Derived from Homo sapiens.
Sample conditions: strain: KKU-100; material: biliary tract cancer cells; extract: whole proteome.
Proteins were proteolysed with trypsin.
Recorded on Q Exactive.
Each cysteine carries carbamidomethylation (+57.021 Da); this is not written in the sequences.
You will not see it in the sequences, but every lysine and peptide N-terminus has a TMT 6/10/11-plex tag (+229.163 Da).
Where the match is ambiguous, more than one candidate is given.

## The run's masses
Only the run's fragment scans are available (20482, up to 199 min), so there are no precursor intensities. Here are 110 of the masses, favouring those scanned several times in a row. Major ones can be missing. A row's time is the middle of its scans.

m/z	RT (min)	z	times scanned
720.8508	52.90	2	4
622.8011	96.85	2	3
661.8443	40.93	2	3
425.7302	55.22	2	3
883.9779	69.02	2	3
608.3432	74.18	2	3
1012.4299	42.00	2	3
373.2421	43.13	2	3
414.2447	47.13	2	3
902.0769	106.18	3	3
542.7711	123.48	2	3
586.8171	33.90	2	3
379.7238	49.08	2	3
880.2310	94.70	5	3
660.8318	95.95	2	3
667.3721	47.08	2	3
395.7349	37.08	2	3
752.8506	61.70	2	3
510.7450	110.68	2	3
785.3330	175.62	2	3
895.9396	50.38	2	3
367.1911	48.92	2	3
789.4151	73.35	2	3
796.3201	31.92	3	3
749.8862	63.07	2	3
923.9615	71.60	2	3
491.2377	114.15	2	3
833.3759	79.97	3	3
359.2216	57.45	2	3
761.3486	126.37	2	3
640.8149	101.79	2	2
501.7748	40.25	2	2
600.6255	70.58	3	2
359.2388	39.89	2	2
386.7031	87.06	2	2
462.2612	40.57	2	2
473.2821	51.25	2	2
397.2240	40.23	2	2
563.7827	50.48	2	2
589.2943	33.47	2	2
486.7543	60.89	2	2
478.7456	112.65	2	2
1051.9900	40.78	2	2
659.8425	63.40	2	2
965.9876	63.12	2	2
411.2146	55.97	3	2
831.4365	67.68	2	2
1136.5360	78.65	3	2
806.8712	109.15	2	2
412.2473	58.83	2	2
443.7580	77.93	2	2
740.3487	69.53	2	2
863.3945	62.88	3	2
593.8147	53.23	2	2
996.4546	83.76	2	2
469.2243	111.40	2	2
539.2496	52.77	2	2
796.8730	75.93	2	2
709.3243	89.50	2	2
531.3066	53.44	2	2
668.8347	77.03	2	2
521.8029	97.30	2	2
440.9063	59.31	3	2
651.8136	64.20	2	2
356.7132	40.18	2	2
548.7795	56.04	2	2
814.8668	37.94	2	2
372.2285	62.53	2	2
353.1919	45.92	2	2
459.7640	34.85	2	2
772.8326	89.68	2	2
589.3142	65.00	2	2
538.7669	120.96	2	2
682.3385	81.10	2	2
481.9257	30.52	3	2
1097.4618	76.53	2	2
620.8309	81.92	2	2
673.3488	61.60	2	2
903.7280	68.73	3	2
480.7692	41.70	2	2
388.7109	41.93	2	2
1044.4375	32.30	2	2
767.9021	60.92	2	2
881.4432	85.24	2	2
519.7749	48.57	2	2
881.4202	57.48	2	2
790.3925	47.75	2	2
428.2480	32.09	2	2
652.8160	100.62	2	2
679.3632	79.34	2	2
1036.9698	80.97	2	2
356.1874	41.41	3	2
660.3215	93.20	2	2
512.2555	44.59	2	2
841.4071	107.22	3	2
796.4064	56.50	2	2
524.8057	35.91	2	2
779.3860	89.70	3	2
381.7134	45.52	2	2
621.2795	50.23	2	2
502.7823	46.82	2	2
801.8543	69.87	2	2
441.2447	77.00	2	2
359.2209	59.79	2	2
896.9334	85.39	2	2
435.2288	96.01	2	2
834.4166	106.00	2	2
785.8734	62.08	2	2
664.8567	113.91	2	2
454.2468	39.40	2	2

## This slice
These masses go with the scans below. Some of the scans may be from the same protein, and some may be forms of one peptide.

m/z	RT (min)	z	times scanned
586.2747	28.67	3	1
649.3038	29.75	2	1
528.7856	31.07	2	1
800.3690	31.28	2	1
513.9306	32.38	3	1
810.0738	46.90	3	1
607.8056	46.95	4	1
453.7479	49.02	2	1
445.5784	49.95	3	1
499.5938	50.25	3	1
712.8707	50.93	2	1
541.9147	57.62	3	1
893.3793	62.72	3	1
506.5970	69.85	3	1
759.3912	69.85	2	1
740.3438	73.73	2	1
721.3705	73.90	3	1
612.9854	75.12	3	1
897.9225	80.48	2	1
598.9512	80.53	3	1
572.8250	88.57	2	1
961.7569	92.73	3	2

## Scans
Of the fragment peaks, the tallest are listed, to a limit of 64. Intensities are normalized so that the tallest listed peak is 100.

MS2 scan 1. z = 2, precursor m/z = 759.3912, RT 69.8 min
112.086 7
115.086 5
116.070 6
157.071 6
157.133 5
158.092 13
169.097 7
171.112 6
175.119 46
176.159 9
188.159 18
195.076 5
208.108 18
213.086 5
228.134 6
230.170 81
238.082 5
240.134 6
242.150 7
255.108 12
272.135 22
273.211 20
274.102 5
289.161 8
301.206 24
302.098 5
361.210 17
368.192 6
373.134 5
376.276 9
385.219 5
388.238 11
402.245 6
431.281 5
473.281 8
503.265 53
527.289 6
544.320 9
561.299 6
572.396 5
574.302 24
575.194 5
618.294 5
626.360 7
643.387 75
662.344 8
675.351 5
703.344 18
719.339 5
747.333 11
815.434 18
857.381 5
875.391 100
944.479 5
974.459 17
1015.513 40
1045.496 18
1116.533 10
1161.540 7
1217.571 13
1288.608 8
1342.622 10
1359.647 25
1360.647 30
Peptide call: ASDAEGDVAALNR
Certainty: very high
Other candidates: nothing close
Protein: Isoform 2 of Tropomyosin alpha-4 chain (TPM4, P67936-2)
Fragment assignments: [(175.119, "y1"), (289.161, "y2"), (402.245, "y3"), (473.281, "y4"), (544.320, "y5"), (643.387, "y6"), (815.434, "y8"), (944.479, "y9"), (1015.513, "y10"), (1217.571, "y12"), (301.206, "b1"), (388.238, "b2"), (503.265, "b3"), (574.302, "b4"), (703.344, "b5"), (875.391, "b7"), (974.459, "b8"), (1045.496, "b9"), (1116.533, "b10"), (158.092, "y1-NH3"), (272.135, "y2-NH3"), (385.219, "y3-NH3"), (527.289, "y5-NH3"), (626.360, "y6-NH3"), (857.381, "b7-H2O"), (273.211, "a1"), (675.351, "a5"), (171.112, "internal VA"), (228.134, "internal LN"), (242.150, "internal VAA"), (274.102, "internal SDA"), (302.098, "internal EGD"), (373.134, "internal DAEG"), (112.086, "imm(R-NH3)"), (230.170, "cleaved tag")]

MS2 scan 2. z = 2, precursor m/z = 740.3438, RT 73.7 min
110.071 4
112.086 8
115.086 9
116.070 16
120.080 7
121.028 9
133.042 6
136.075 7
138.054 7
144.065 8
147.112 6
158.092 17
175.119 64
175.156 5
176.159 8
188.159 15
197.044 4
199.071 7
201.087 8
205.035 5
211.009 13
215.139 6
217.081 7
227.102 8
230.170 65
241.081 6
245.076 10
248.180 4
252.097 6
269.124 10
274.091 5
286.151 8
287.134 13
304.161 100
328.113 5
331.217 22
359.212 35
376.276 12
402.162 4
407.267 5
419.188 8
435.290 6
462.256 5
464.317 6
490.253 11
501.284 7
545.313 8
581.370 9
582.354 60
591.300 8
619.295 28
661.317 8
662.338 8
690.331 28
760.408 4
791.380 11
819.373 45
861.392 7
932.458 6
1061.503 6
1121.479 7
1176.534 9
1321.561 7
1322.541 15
Peptide call: EMEAELEDER
Certainty: very high
Other candidates: nothing close
Protein: Myosin-9 (MYH9, P35579)
Fragment assignments: [(175.119, "y1"), (304.161, "y2"), (419.188, "y3"), (661.317, "y5"), (861.392, "y7"), (1121.479, "y9"), (359.212, "b1"), (490.253, "b2"), (619.295, "b3"), (690.331, "b4"), (819.373, "b5"), (932.458, "b6"), (1061.503, "b7"), (1176.534, "b8"), (158.092, "y1-NH3"), (286.151, "y2-H2O"), (287.134, "y2-NH3"), (402.162, "y3-NH3"), (331.217, "a1"), (462.256, "a2"), (591.300, "a3"), (662.338, "a4"), (791.380, "a5"), (201.087, "internal EA"), (217.081, "internal ED-CO"), (245.076, "internal ED"), (112.086, "imm(R-NH3)"), (230.170, "cleaved tag")]

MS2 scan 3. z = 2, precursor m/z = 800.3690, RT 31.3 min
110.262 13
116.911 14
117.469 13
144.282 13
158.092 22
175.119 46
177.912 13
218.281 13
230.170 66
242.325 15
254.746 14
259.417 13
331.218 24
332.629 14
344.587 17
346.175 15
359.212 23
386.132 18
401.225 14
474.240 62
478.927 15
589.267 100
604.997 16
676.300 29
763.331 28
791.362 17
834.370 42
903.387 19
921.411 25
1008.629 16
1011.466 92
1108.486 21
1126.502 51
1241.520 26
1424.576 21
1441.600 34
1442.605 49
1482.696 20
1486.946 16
Peptide call: EDDSSASTSQSTR
Certainty: very high
Other candidates: nothing close
Protein: Eukaryotic translation initiation factor 4B (EIF4B, P23588)
Fragment assignments: [(175.119, "y1"), (1011.466, "y10"), (1126.502, "y11"), (1241.520, "y12"), (359.212, "b1"), (474.240, "b2"), (589.267, "b3"), (676.300, "b4"), (763.331, "b5"), (834.370, "b6"), (921.411, "b7"), (158.092, "y1-NH3"), (346.175, "y3-NH3"), (1108.486, "y11-H2O"), (903.387, "b7-H2O"), (331.218, "a1"), (791.362, "p-H2O^2"), (230.170, "cleaved tag")]

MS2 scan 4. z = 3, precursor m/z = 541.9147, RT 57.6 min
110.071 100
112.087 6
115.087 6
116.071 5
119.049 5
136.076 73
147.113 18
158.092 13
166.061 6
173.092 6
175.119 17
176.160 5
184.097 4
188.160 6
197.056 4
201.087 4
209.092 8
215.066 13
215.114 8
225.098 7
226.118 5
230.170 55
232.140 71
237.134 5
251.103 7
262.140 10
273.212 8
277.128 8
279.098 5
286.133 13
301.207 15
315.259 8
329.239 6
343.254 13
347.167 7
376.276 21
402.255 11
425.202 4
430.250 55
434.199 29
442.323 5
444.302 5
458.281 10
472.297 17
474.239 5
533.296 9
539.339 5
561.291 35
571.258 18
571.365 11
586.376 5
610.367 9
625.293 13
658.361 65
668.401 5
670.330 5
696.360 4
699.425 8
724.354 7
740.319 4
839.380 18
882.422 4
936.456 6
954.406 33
Peptide call: AEMYDDVHSDGR
Certainty: very high
Other candidates: nothing close
Protein: SURP and G-patch domain-containing protein 2 (SUGP2, Q8IX01)
Fragment assignments: [(175.119, "y1"), (232.140, "y2"), (347.167, "y3"), (434.199, "y4"), (571.258, "y5"), (286.133, "y5^2"), (670.330, "y6"), (301.207, "b1"), (430.250, "b2"), (561.291, "b3"), (724.354, "b4"), (839.380, "b5"), (954.406, "b6"), (158.092, "y1-NH3"), (215.114, "y2-NH3"), (209.092, "y4-NH3^2"), (277.128, "y5-H2O^2"), (273.212, "a1"), (402.255, "a2"), (533.296, "a3"), (696.360, "a4"), (225.098, "internal HS"), (237.134, "internal VH"), (251.103, "internal YD-CO"), (279.098, "internal YD"), (110.071, "imm(H)"), (112.087, "imm(R-NH3)"), (136.076, "imm(Y)"), (230.170, "cleaved tag")]

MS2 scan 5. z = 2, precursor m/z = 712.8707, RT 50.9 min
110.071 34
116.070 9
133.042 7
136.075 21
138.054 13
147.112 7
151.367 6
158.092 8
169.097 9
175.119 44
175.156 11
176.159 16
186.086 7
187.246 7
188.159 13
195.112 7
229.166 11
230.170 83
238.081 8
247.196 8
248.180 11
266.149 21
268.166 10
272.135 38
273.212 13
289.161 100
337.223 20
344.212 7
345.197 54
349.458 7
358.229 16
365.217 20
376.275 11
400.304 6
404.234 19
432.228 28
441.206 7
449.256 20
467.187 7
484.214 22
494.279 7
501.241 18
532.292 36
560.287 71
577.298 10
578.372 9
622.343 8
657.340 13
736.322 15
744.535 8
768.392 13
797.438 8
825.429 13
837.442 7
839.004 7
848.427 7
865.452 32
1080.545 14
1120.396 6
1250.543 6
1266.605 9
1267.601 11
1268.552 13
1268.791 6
Peptide call: DSQPPAVPDNR
Certainty: very high
Other candidates: nothing close
Protein: Pericentriolar material 1 protein (PCM1, Q15154)
Fragment assignments: [(175.119, "y1"), (289.161, "y2"), (501.241, "y4"), (768.392, "y7"), (865.452, "y8"), (1080.545, "y10"), (345.197, "b1"), (432.228, "b2"), (560.287, "b3"), (657.340, "b4"), (825.429, "b6"), (158.092, "y1-NH3"), (272.135, "y2-NH3"), (484.214, "y4-NH3"), (848.427, "y8-NH3"), (404.234, "a2"), (532.292, "a3"), (797.438, "a6"), (169.097, "internal PA"), (195.112, "internal PP"), (266.149, "internal PPA"), (268.166, "internal PAV"), (365.217, "internal PPAV"), (577.298, "internal PPAVPD"), (230.170, "cleaved tag")]

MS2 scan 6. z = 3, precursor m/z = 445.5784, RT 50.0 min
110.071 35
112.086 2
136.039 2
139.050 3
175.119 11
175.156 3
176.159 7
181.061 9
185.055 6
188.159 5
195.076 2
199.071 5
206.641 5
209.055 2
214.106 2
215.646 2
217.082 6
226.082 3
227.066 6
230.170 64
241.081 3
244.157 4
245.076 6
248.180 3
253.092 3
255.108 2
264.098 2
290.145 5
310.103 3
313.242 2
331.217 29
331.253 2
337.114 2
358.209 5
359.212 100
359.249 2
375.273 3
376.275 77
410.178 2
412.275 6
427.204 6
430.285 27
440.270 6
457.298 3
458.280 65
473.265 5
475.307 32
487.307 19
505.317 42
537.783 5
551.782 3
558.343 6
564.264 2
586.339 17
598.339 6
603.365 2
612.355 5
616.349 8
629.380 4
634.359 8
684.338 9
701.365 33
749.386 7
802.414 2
Peptide call: EVQDEEK
Certainty: very high
Other candidates: nothing close
Protein: NAD(P)H dehydrogenase [quinone] 1 (NQO1, P15559)
Fragment assignments: [(376.275, "y1"), (505.317, "y2"), (634.359, "y3"), (749.386, "y4"), (359.212, "b1"), (458.280, "b2"), (586.339, "b3"), (701.365, "b4"), (359.249, "y1-NH3"), (487.307, "y2-H2O"), (244.157, "y2-H2O^2"), (616.349, "y3-H2O"), (440.270, "b2-H2O"), (684.338, "b4-NH3"), (331.217, "a1"), (430.285, "a2"), (558.343, "a3"), (217.082, "internal DE-CO"), (227.066, "internal DE-H2O"), (245.076, "internal DE"), (230.170, "cleaved tag")]

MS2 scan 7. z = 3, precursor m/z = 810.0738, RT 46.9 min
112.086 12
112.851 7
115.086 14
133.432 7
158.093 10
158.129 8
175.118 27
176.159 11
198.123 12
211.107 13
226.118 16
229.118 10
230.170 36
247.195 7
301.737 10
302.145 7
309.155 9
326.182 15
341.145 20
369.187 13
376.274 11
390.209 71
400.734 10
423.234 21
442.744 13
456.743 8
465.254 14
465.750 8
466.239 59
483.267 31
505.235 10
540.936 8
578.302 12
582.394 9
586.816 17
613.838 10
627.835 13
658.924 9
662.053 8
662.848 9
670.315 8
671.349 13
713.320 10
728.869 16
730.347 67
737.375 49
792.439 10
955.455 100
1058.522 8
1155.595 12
Peptide call: RREEEVSGVSDPQPQDAGSR
Certainty: high
Other candidates: nothing close
Protein: E3 SUMO-protein ligase CBX4 (CBX4, O00257)
Fragment assignments: [(175.118, "y1"), (390.209, "y4"), (505.235, "y5"), (730.347, "y7"), (955.455, "y9"), (400.734, "b4^2"), (465.254, "b5^2"), (586.816, "b8^2"), (737.375, "b11^2"), (158.093, "y1-NH3"), (302.145, "y3-NH3"), (713.320, "y7-NH3"), (456.743, "b5-NH3^2"), (1155.595, "b8-NH3"), (578.302, "b8-NH3^2"), (627.835, "b9-NH3^2"), (671.349, "b10-NH3^2"), (728.869, "b11-NH3^2"), (198.123, "internal PQ-CO"), (211.107, "internal EV-H2O"), (226.118, "internal PQ"), (229.118, "internal EV"), (341.145, "internal DPQ"), (112.086, "imm(R-NH3)"), (230.170, "cleaved tag")]

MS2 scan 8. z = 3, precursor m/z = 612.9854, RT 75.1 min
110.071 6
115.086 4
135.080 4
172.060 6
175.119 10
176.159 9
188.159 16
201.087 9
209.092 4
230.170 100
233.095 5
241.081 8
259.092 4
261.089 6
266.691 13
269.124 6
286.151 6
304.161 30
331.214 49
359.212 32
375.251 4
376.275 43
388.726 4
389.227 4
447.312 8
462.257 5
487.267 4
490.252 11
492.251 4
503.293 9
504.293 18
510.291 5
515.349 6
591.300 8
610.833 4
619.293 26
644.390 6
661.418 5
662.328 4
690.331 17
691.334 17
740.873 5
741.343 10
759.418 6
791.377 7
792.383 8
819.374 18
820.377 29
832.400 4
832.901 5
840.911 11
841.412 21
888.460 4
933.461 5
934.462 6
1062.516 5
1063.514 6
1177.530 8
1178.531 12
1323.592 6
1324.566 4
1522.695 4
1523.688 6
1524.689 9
Relative to scan 2, the neutral mass is about 357.26 Da heavier. The peaks in common include that scan's b1, b2, b3, b4 and b5. Moved by the same mass: scan 2's y2 to 661.418 (y3 here).
Peptide call: EMEAELEDERK
Certainty: very high
Other candidates: nothing close
Protein: Myosin-9 (MYH9, P35579)
Fragment assignments: [(376.275, "y1"), (266.691, "y2^2"), (661.418, "y3"), (331.214, "y3^2"), (388.726, "y4^2"), (359.212, "b1"), (490.252, "b2"), (619.293, "b3"), (690.331, "b4"), (819.374, "b5"), (515.349, "y2-NH3"), (644.390, "y3-NH3"), (759.418, "y4-NH3"), (888.460, "y5-NH3"), (462.257, "a2"), (591.300, "a3"), (791.377, "a5"), (230.170, "cleaved tag")]

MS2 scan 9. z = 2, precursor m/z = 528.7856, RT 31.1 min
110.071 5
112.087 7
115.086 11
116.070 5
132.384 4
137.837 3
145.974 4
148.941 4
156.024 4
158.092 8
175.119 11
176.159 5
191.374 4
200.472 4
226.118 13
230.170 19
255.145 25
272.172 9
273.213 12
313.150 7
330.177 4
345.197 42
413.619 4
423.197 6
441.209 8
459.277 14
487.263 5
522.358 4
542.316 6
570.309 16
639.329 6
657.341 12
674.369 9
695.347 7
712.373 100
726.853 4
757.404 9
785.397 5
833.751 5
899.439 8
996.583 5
Peptide call: DPQSQPR
Certainty: very high
Other candidates: nothing close
Protein: R3H domain-containing protein 1 (R3HDM1, Q15032)
Fragment assignments: [(175.119, "y1"), (272.172, "y2"), (487.263, "y4"), (712.373, "y6"), (345.197, "b1"), (570.309, "b3"), (657.341, "b4"), (785.397, "b5"), (158.092, "y1-NH3"), (255.145, "y2-NH3"), (695.347, "y6-NH3"), (639.329, "b4-H2O"), (542.316, "a3"), (757.404, "a5"), (226.118, "internal PQ"), (313.150, "internal PQS"), (441.209, "internal PQSQ"), (112.087, "imm(R-NH3)"), (230.170, "cleaved tag")]

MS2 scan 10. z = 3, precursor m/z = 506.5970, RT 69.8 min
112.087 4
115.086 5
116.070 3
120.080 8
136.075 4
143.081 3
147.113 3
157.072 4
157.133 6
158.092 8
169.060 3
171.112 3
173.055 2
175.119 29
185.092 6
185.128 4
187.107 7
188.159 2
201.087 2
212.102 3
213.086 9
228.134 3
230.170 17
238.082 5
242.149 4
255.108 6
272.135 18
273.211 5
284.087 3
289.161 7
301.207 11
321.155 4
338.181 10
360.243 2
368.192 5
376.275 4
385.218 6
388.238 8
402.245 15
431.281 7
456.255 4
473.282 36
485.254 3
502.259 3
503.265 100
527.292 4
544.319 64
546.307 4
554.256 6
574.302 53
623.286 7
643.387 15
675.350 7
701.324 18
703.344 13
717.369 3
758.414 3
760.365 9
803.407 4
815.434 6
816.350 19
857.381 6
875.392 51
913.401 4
The same neutral mass as scan 1, in a different charge state and at about the same time. Shared peaks include that scan's b7, y1, y2, y3, y4, y5, y6 and y8.
Peptide call: ASDAEGDVAALNR
Certainty: very high
Other candidates: nothing close
Protein: Isoform 2 of Tropomyosin alpha-4 chain (TPM4, P67936-2)
Fragment assignments: [(175.119, "y1"), (289.161, "y2"), (402.245, "y3"), (473.282, "y4"), (544.319, "y5"), (643.387, "y6"), (758.414, "y7"), (815.434, "y8"), (301.207, "b1"), (388.238, "b2"), (503.265, "b3"), (574.302, "b4"), (703.344, "b5"), (760.365, "b6"), (875.392, "b7"), (158.092, "y1-NH3"), (272.135, "y2-NH3"), (385.218, "y3-NH3"), (456.255, "y4-NH3"), (527.292, "y5-NH3"), (485.254, "b3-H2O"), (857.381, "b7-H2O"), (273.211, "a1"), (360.243, "a2"), (546.307, "a4"), (675.350, "a5"), (115.086, "internal AA-CO"), (143.081, "internal AA"), (157.133, "internal AL-CO"), (171.112, "internal VA"), (173.055, "internal GD"), (185.128, "internal AL"), (201.087, "internal AE"), (228.134, "internal LN"), (242.149, "internal VAA"), (112.087, "imm(R-NH3)"), (230.170, "cleaved tag")]

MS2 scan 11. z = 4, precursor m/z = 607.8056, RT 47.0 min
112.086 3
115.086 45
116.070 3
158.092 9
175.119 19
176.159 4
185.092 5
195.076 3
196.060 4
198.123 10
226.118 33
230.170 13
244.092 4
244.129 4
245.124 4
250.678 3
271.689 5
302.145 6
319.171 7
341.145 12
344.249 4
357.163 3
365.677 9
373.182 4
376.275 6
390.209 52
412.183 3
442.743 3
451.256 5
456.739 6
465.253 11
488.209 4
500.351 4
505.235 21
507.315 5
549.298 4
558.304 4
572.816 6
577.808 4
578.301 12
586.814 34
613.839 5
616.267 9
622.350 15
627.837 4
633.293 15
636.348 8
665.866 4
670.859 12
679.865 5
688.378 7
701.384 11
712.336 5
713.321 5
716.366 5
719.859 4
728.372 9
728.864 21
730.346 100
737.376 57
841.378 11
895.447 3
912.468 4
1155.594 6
Same neutral mass as scan 7, in a different charge state and at about the same time. Shared peaks include scan 7's b5^2, b8^2, b11^2, y1, y4, y5 and y7.
Peptide call: RREEEVSGVSDPQPQDAGSR
Certainty: very high
Other candidates: nothing close
Protein: E3 SUMO-protein ligase CBX4 (CBX4, O00257)
Fragment assignments: [(175.119, "y1"), (319.171, "y3"), (390.209, "y4"), (505.235, "y5"), (633.293, "y6"), (730.346, "y7"), (365.677, "y7^2"), (271.689, "b2^2"), (465.253, "b5^2"), (558.304, "b7^2"), (586.814, "b8^2"), (636.348, "b9^2"), (679.865, "b10^2"), (737.376, "b11^2"), (158.092, "y1-NH3"), (245.124, "y2-NH3"), (302.145, "y3-NH3"), (373.182, "y4-NH3"), (488.209, "y5-NH3"), (616.267, "y6-NH3"), (712.336, "y7-H2O"), (713.321, "y7-NH3"), (357.163, "y7-NH3^2"), (841.378, "y8-NH3"), (912.468, "b5-NH3"), (456.739, "b5-NH3^2"), (549.298, "b7-H2O^2"), (1155.594, "b8-NH3"), (577.808, "b8-H2O^2"), (578.301, "b8-NH3^2"), (627.837, "b9-NH3^2"), (670.859, "b10-H2O^2"), (728.372, "b11-H2O^2"), (728.864, "b11-NH3^2"), (198.123, "internal PQ-CO"), (226.118, "internal PQ"), (244.092, "internal QD"), (244.129, "internal VSG"), (341.145, "internal DPQ"), (412.183, "internal PQDA"), (112.086, "imm(R-NH3)"), (230.170, "cleaved tag")]

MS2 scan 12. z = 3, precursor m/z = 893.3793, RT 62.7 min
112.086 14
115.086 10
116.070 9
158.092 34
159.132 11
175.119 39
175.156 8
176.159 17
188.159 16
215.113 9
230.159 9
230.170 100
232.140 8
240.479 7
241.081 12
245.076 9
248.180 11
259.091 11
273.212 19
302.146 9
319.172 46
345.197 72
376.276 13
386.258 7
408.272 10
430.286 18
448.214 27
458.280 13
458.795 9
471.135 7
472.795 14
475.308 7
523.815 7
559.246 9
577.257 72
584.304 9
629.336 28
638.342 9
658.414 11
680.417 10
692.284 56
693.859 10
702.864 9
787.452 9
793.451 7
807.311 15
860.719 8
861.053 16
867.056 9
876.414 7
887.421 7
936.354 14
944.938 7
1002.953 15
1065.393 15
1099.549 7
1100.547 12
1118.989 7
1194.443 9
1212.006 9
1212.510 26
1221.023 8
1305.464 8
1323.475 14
Peptide call: DIKEES[+79.9663]DEEEEDDEESGR
Certainty: very high
Other candidates: nothing close
Protein: RNA-binding protein 33 (RBM33, Q96EV2)
Fragment assignments: [(175.119, "y1"), (232.140, "y2"), (319.172, "y3"), (448.214, "y4"), (577.257, "y5"), (692.284, "y6"), (807.311, "y7"), (936.354, "y8"), (1065.393, "y9"), (1194.443, "y10"), (1323.475, "y11"), (345.197, "b1"), (458.280, "b2"), (408.272, "b3^2"), (472.795, "b4^2"), (158.092, "y1-NH3"), (215.113, "y2-NH3"), (302.146, "y3-NH3"), (559.246, "y5-H2O"), (1305.464, "y11-H2O"), (629.336, "b7-H3PO4^2"), (693.859, "b8-H3PO4^2"), (887.421, "b11-H3PO4^2"), (944.938, "b12-H3PO4^2"), (430.286, "a2"), (860.719, "p-H3PO4^3"), (241.081, "internal EE-H2O"), (245.076, "internal DE"), (259.091, "internal EE"), (112.086, "imm(R-NH3)"), (230.170, "cleaved tag"), (861.053, "p-H3PO4^3 iso1")]

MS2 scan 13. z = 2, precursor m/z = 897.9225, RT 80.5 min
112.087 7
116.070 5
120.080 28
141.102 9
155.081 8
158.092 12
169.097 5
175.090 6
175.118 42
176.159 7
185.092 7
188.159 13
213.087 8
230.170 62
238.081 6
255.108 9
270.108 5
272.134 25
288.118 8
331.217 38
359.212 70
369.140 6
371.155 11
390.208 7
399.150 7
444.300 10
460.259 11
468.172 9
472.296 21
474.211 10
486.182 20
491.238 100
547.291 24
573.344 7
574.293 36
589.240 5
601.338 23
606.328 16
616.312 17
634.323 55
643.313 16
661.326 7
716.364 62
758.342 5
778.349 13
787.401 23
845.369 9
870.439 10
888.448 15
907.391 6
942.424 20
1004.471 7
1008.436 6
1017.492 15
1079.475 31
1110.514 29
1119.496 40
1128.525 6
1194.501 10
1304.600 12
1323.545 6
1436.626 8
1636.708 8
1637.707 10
Peptide call: ELEDATETADAMNR
Certainty: very high
Other candidates: nothing close
Protein: Myosin-9 (MYH9, P35579)
Fragment assignments: [(175.118, "y1"), (491.238, "y4"), (778.349, "y7"), (907.391, "y8"), (1008.436, "y9"), (1079.475, "y10"), (1194.501, "y11"), (1323.545, "y12"), (1436.626, "y13"), (359.212, "b1"), (472.296, "b2"), (601.338, "b3"), (716.364, "b4"), (787.401, "b5"), (888.448, "b6"), (1017.492, "b7"), (1304.600, "b10"), (158.092, "y1-NH3"), (272.134, "y2-NH3"), (474.211, "y4-NH3"), (589.240, "y5-NH3"), (870.439, "b6-H2O"), (331.217, "a1"), (444.300, "a2"), (573.344, "a3"), (270.108, "internal DAT-H2O"), (288.118, "internal DAT"), (112.087, "imm(R-NH3)"), (230.170, "cleaved tag")]

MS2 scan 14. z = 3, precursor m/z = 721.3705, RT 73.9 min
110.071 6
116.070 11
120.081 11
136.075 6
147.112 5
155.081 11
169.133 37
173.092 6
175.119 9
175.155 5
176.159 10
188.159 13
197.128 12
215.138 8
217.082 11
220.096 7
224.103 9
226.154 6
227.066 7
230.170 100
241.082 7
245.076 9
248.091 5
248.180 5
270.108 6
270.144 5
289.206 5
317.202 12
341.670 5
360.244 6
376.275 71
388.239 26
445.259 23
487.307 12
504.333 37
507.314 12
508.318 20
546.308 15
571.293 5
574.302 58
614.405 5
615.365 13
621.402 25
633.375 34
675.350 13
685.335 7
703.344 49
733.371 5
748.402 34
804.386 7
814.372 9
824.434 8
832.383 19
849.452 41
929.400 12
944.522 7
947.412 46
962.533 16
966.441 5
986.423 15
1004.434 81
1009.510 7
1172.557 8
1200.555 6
Peptide call: SAGEEEDGPVLTDEQK
Certainty: very high
Other candidates: nothing close
Protein: ADP-ribosylation factor-like protein 6-interacting protein 4 (ARL6IP4, Q66PJ3)
Fragment assignments: [(376.275, "y1"), (504.333, "y2"), (633.375, "y3"), (748.402, "y4"), (849.452, "y5"), (962.533, "y6"), (317.202, "b1"), (388.239, "b2"), (445.259, "b3"), (574.302, "b4"), (703.344, "b5"), (832.383, "b6"), (947.412, "b7"), (1004.434, "b8"), (1200.555, "b10"), (487.307, "y2-NH3"), (615.365, "y3-H2O"), (944.522, "y6-H2O"), (685.335, "b5-H2O"), (814.372, "b6-H2O"), (929.400, "b7-H2O"), (986.423, "b8-H2O"), (289.206, "a1"), (360.244, "a2"), (546.308, "a4"), (675.350, "a5"), (804.386, "a6"), (1172.557, "a10"), (155.081, "internal GP"), (169.133, "internal PV-CO"), (197.128, "internal PV"), (215.138, "internal LT"), (217.082, "internal TD"), (227.066, "internal ED-H2O"), (245.076, "internal ED"), (270.108, "internal DGP"), (230.170, "cleaved tag")]

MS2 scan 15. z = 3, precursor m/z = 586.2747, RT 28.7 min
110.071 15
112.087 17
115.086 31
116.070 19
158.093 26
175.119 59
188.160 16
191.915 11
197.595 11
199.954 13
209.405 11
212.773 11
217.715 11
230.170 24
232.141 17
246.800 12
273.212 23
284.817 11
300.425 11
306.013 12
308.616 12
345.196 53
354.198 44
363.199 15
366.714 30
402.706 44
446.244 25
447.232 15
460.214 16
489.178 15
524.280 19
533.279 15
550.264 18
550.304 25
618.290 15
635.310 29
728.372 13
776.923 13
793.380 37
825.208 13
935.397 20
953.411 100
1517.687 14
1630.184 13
Peptide call: DTSRN[+0.9840]CSASTSQGR
Certainty: high
Other candidates: nothing close
Protein: ADP-ribosylation factor-like protein 6-interacting protein 4 (ARL6IP4, Q66PJ3)
Fragment assignments: [(175.119, "y1"), (232.141, "y2"), (447.232, "y4"), (635.310, "y6"), (793.380, "y8"), (953.411, "y9"), (345.196, "b1"), (446.244, "b2"), (533.279, "b3"), (402.706, "b5^2"), (158.093, "y1-NH3"), (618.290, "y6-NH3"), (935.397, "y9-H2O"), (460.214, "internal TSRN[+0.9840]"), (112.087, "imm(R-NH3)"), (230.170, "cleaved tag")]

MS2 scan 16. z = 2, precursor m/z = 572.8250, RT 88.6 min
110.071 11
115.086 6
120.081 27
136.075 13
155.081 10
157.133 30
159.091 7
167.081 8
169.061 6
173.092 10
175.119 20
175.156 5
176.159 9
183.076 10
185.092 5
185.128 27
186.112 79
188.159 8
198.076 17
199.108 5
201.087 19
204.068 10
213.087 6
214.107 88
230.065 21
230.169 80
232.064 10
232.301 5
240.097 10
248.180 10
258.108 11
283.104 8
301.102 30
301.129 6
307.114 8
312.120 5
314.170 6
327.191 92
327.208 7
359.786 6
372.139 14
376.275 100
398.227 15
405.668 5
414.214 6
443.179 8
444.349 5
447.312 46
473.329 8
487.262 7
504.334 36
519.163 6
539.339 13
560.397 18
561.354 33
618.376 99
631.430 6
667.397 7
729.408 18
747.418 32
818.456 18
Peptide call: unassigned

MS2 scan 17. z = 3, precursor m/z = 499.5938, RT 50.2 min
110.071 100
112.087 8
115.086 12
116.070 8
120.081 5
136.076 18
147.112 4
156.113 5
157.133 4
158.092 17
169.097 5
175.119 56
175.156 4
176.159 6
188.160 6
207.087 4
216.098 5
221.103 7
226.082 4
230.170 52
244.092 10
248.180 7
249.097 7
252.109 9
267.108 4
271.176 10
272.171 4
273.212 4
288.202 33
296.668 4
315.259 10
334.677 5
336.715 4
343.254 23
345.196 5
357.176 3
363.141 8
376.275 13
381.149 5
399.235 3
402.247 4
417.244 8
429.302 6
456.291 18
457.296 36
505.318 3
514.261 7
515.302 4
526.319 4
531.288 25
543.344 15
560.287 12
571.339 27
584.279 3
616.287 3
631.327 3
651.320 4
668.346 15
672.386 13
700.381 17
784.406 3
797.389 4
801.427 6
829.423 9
Peptide call: LNNEEHNELR
Certainty: very high
Other candidates: nothing close
Protein: Receptor-interacting serine/threonine-protein kinase 1 (RIPK1, Q13546)
Fragment assignments: [(175.119, "y1"), (288.202, "y2"), (417.244, "y3"), (531.288, "y4"), (668.346, "y5"), (334.677, "y5^2"), (797.389, "y6"), (343.254, "b1"), (457.296, "b2"), (571.339, "b3"), (700.381, "b4"), (829.423, "b5"), (158.092, "y1-NH3"), (271.176, "y2-NH3"), (399.235, "y3-H2O"), (514.261, "y4-NH3"), (651.320, "y5-NH3"), (315.259, "a1"), (429.302, "a2"), (543.344, "a3"), (672.386, "a4"), (801.427, "a5"), (216.098, "internal NE-CO"), (226.082, "internal NE-H2O"), (244.092, "internal NE"), (249.097, "internal EH-H2O"), (252.109, "internal HN"), (267.108, "internal EH"), (357.176, "internal NEL"), (363.141, "internal EHN-H2O"), (381.149, "internal EHN"), (110.071, "imm(H)"), (112.087, "imm(R-NH3)"), (230.170, "cleaved tag")]

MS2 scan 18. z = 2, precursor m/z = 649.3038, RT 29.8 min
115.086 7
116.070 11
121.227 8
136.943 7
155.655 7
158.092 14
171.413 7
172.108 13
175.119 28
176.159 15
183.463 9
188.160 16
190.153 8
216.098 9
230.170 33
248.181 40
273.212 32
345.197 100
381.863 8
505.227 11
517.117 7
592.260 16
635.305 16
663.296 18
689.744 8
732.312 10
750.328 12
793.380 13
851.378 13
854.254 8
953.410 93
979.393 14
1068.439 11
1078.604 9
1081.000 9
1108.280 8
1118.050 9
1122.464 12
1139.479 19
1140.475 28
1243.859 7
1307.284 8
Against scan 15, this peptide measures about 459.21 Da lighter. The peaks in common include scan 15's y1, y6, y8 and y9.
Peptide call: N[+0.9840]CSASTSQGR
Certainty: very high
Other candidates: nothing close
Protein: ADP-ribosylation factor-like protein 6-interacting protein 4 (ARL6IP4, Q66PJ3)
Fragment assignments: [(175.119, "y1"), (635.305, "y6"), (793.380, "y8"), (953.410, "y9"), (345.197, "b1"), (505.227, "b2"), (592.260, "b3"), (663.296, "b4"), (750.328, "b5"), (851.378, "b6"), (158.092, "y1-NH3"), (732.312, "b5-H2O"), (216.098, "internal SQ"), (230.170, "cleaved tag")]

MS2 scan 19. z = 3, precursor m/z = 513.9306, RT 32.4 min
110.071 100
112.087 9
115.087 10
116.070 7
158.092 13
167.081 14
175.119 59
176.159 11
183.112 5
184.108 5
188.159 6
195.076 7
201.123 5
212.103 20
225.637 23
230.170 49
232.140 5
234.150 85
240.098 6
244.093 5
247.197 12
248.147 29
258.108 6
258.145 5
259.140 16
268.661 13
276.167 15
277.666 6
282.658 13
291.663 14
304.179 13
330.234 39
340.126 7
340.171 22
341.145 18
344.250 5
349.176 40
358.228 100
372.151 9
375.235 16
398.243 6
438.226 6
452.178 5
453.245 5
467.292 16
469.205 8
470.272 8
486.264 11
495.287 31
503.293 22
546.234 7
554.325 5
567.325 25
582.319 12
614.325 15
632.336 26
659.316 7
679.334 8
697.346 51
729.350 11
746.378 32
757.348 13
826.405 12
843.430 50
Peptide call: QHSDPNEQVTR
Certainty: very high
Other candidates: nothing close
Protein: Transcription factor AP-2-alpha (TFAP2A, P05549)
Fragment assignments: [(175.119, "y1"), (276.167, "y2"), (375.235, "y3"), (503.293, "y4"), (632.336, "y5"), (746.378, "y6"), (843.430, "y7"), (358.228, "b1"), (495.287, "b2"), (248.147, "b2^2"), (582.319, "b3"), (291.663, "b3^2"), (697.346, "b4"), (349.176, "b4^2"), (158.092, "y1-NH3"), (259.140, "y2-NH3"), (486.264, "y4-NH3"), (614.325, "y5-H2O"), (729.350, "y6-NH3"), (826.405, "y7-NH3"), (282.658, "b3-H2O^2"), (679.334, "b4-H2O"), (340.171, "b4-H2O^2"), (330.234, "a1"), (467.292, "a2"), (554.325, "a3"), (183.112, "internal VT-H2O"), (184.108, "internal PN-CO"), (201.123, "internal VT"), (212.103, "internal PN"), (240.098, "internal EQ-H2O"), (244.093, "internal NE"), (258.108, "internal EQ"), (340.126, "internal HSD"), (341.145, "internal PNE"), (372.151, "internal NEQ"), (469.205, "internal PNEQ"), (110.071, "imm(H)"), (112.087, "imm(R-NH3)"), (230.170, "cleaved tag")]

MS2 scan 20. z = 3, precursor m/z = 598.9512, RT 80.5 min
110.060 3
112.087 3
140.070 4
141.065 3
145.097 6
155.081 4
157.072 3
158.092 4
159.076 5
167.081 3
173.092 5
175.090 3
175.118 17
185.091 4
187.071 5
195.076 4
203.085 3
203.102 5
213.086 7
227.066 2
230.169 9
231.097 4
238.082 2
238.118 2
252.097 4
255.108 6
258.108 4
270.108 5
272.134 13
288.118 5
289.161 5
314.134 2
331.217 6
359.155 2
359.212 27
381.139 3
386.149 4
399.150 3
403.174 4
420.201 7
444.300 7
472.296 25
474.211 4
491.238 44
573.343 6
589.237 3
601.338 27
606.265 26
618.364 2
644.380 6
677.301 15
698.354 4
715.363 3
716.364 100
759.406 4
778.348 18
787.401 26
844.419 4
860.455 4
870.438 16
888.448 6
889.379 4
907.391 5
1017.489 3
The same neutral mass as scan 13, at another charge and at about the same time. Shared peaks include scan 13's b4, b5, b6, b7, y1, y4, y7 and y8.
Peptide call: ELEDATETADAMNR
Certainty: very high
Other candidates: nothing close
Protein: Myosin-9 (MYH9, P35579)
Fragment assignments: [(175.118, "y1"), (289.161, "y2"), (420.201, "y3"), (491.238, "y4"), (606.265, "y5"), (677.301, "y6"), (778.348, "y7"), (907.391, "y8"), (359.212, "b1"), (472.296, "b2"), (601.338, "b3"), (716.364, "b4"), (787.401, "b5"), (888.448, "b6"), (1017.489, "b7"), (158.092, "y1-NH3"), (272.134, "y2-NH3"), (403.174, "y3-NH3"), (474.211, "y4-NH3"), (589.237, "y5-NH3"), (889.379, "y8-H2O"), (698.354, "b4-H2O"), (870.438, "b6-H2O"), (331.217, "a1"), (444.300, "a2"), (573.343, "a3"), (759.406, "a5"), (860.455, "a6"), (145.097, "internal AT-CO"), (155.081, "internal AT-H2O"), (159.076, "internal DA-CO"), (173.092, "internal AT"), (175.090, "internal AM-CO"), (187.071, "internal DA"), (203.085, "internal AM"), (203.102, "internal TE-CO"), (213.086, "internal TE-H2O"), (231.097, "internal TE"), (258.108, "internal ADA"), (270.108, "internal DAT-H2O"), (288.118, "internal DAT"), (359.155, "internal TADA"), (112.087, "imm(R-NH3)"), (230.169, "cleaved tag")]

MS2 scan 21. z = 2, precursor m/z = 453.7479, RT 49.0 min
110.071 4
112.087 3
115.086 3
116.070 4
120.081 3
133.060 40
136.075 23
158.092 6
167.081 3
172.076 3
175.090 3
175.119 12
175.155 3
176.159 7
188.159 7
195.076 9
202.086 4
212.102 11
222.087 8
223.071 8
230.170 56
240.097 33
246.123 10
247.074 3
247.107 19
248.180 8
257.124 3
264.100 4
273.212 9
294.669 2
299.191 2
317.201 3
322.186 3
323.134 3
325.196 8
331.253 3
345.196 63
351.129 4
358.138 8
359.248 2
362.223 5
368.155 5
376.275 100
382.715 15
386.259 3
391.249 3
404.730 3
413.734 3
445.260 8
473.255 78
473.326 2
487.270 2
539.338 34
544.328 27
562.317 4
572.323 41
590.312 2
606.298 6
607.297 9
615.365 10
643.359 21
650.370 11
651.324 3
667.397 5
Peptide call: unassigned

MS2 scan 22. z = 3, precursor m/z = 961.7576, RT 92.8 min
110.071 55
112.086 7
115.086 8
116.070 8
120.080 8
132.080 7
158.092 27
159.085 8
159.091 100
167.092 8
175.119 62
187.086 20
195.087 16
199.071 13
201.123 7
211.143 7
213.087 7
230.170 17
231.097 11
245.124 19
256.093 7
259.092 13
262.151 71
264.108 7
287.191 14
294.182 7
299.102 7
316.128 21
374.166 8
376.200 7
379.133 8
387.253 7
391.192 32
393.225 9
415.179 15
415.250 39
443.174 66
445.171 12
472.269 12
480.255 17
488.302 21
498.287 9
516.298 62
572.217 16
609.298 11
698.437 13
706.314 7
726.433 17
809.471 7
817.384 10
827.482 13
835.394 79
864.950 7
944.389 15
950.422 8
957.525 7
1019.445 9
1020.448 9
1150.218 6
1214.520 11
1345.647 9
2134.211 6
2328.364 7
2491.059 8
Peptide call: GQTPLTEGSEDLDGHS[+79.9663]DPEESFAR
Certainty: low
Other candidates: GQTPLTEGS[+79.9663]EDLDGHSDPEESFAR (very low)
Localization is not certain.
Protein: Reticulophagy regulator 3 (RETREG3, Q86VR2)
Fragment assignments for the leading candidate: [(175.119, "y1"), (393.225, "y3"), (480.255, "y4"), (609.298, "y5"), (835.394, "y7"), (950.422, "y8"), (287.191, "b1"), (415.250, "b2"), (516.298, "b3"), (726.433, "b5"), (827.482, "b6"), (158.092, "y1-NH3"), (376.200, "y3-NH3"), (817.384, "y7-H2O"), (1019.445, "y9-H3PO4"), (498.287, "b3-H2O"), (809.471, "b6-H2O"), (387.253, "a2"), (488.302, "a3"), (698.437, "a5"), (167.092, "internal GH-CO"), (195.087, "internal GH"), (211.143, "internal PL"), (213.087, "internal DP"), (231.097, "internal TE"), (259.092, "internal EE"), (443.174, "internal PEES"), (110.071, "imm(H)"), (112.086, "imm(R-NH3)"), (120.080, "imm(F)"), (230.170, "cleaved tag"), (1020.448, "y9-H3PO4 iso1")]

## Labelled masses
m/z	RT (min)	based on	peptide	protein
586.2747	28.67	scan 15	DTSRN[+0.9840]CSASTSQGR	ARL6IP4
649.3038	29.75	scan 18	N[+0.9840]CSASTSQGR	ARL6IP4
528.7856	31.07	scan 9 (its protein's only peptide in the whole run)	DPQSQPR	R3HDM1 (rests on one peptide)
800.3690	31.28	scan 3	EDDSSASTSQSTR	EIF4B
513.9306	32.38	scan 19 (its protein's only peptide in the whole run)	QHSDPNEQVTR	TFAP2A (rests on one peptide)
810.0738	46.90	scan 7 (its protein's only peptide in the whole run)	RREEEVSGVSDPQPQDAGSR	CBX4 (rests on one peptide)
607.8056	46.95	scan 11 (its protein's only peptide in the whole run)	RREEEVSGVSDPQPQDAGSR	CBX4 (rests on one peptide)
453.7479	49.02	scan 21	not assigned	-
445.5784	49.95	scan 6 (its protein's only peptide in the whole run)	EVQDEEK	NQO1 (rests on one peptide)
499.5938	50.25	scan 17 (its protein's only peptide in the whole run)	LNNEEHNELR	RIPK1 (rests on one peptide)
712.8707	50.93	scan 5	DSQPPAVPDNR	PCM1
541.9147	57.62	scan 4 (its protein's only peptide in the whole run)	AEMYDDVHSDGR	SUGP2 (rests on one peptide)
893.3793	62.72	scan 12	DIKEES[+79.9663]DEEEEDDEESGR	RBM33
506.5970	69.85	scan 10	ASDAEGDVAALNR	TPM4
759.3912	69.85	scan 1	ASDAEGDVAALNR	TPM4
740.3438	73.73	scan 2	EMEAELEDER	MYH9
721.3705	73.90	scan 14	SAGEEEDGPVLTDEQK	ARL6IP4
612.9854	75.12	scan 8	EMEAELEDERK	MYH9
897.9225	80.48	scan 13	ELEDATETADAMNR	MYH9
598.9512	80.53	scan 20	ELEDATETADAMNR	MYH9
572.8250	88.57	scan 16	not assigned	-
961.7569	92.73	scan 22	GQTPLTEGSEDLDGHS[+79.9663]DPEESFAR (site uncertain)	RETREG3

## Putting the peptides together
- Scans 2, 8, 13 and 20: 3 peptides of Myosin-9 (MYH9, P35579). These scans cover residues 1593-1603 and 1899-1912 of its 1960 residues.
- Scans 14, 15 and 18: 3 peptides of ADP-ribosylation factor-like protein 6-interacting protein 4 (ARL6IP4, Q66PJ3). These scans cover residues 31-44 and 148-163 of its 237 residues.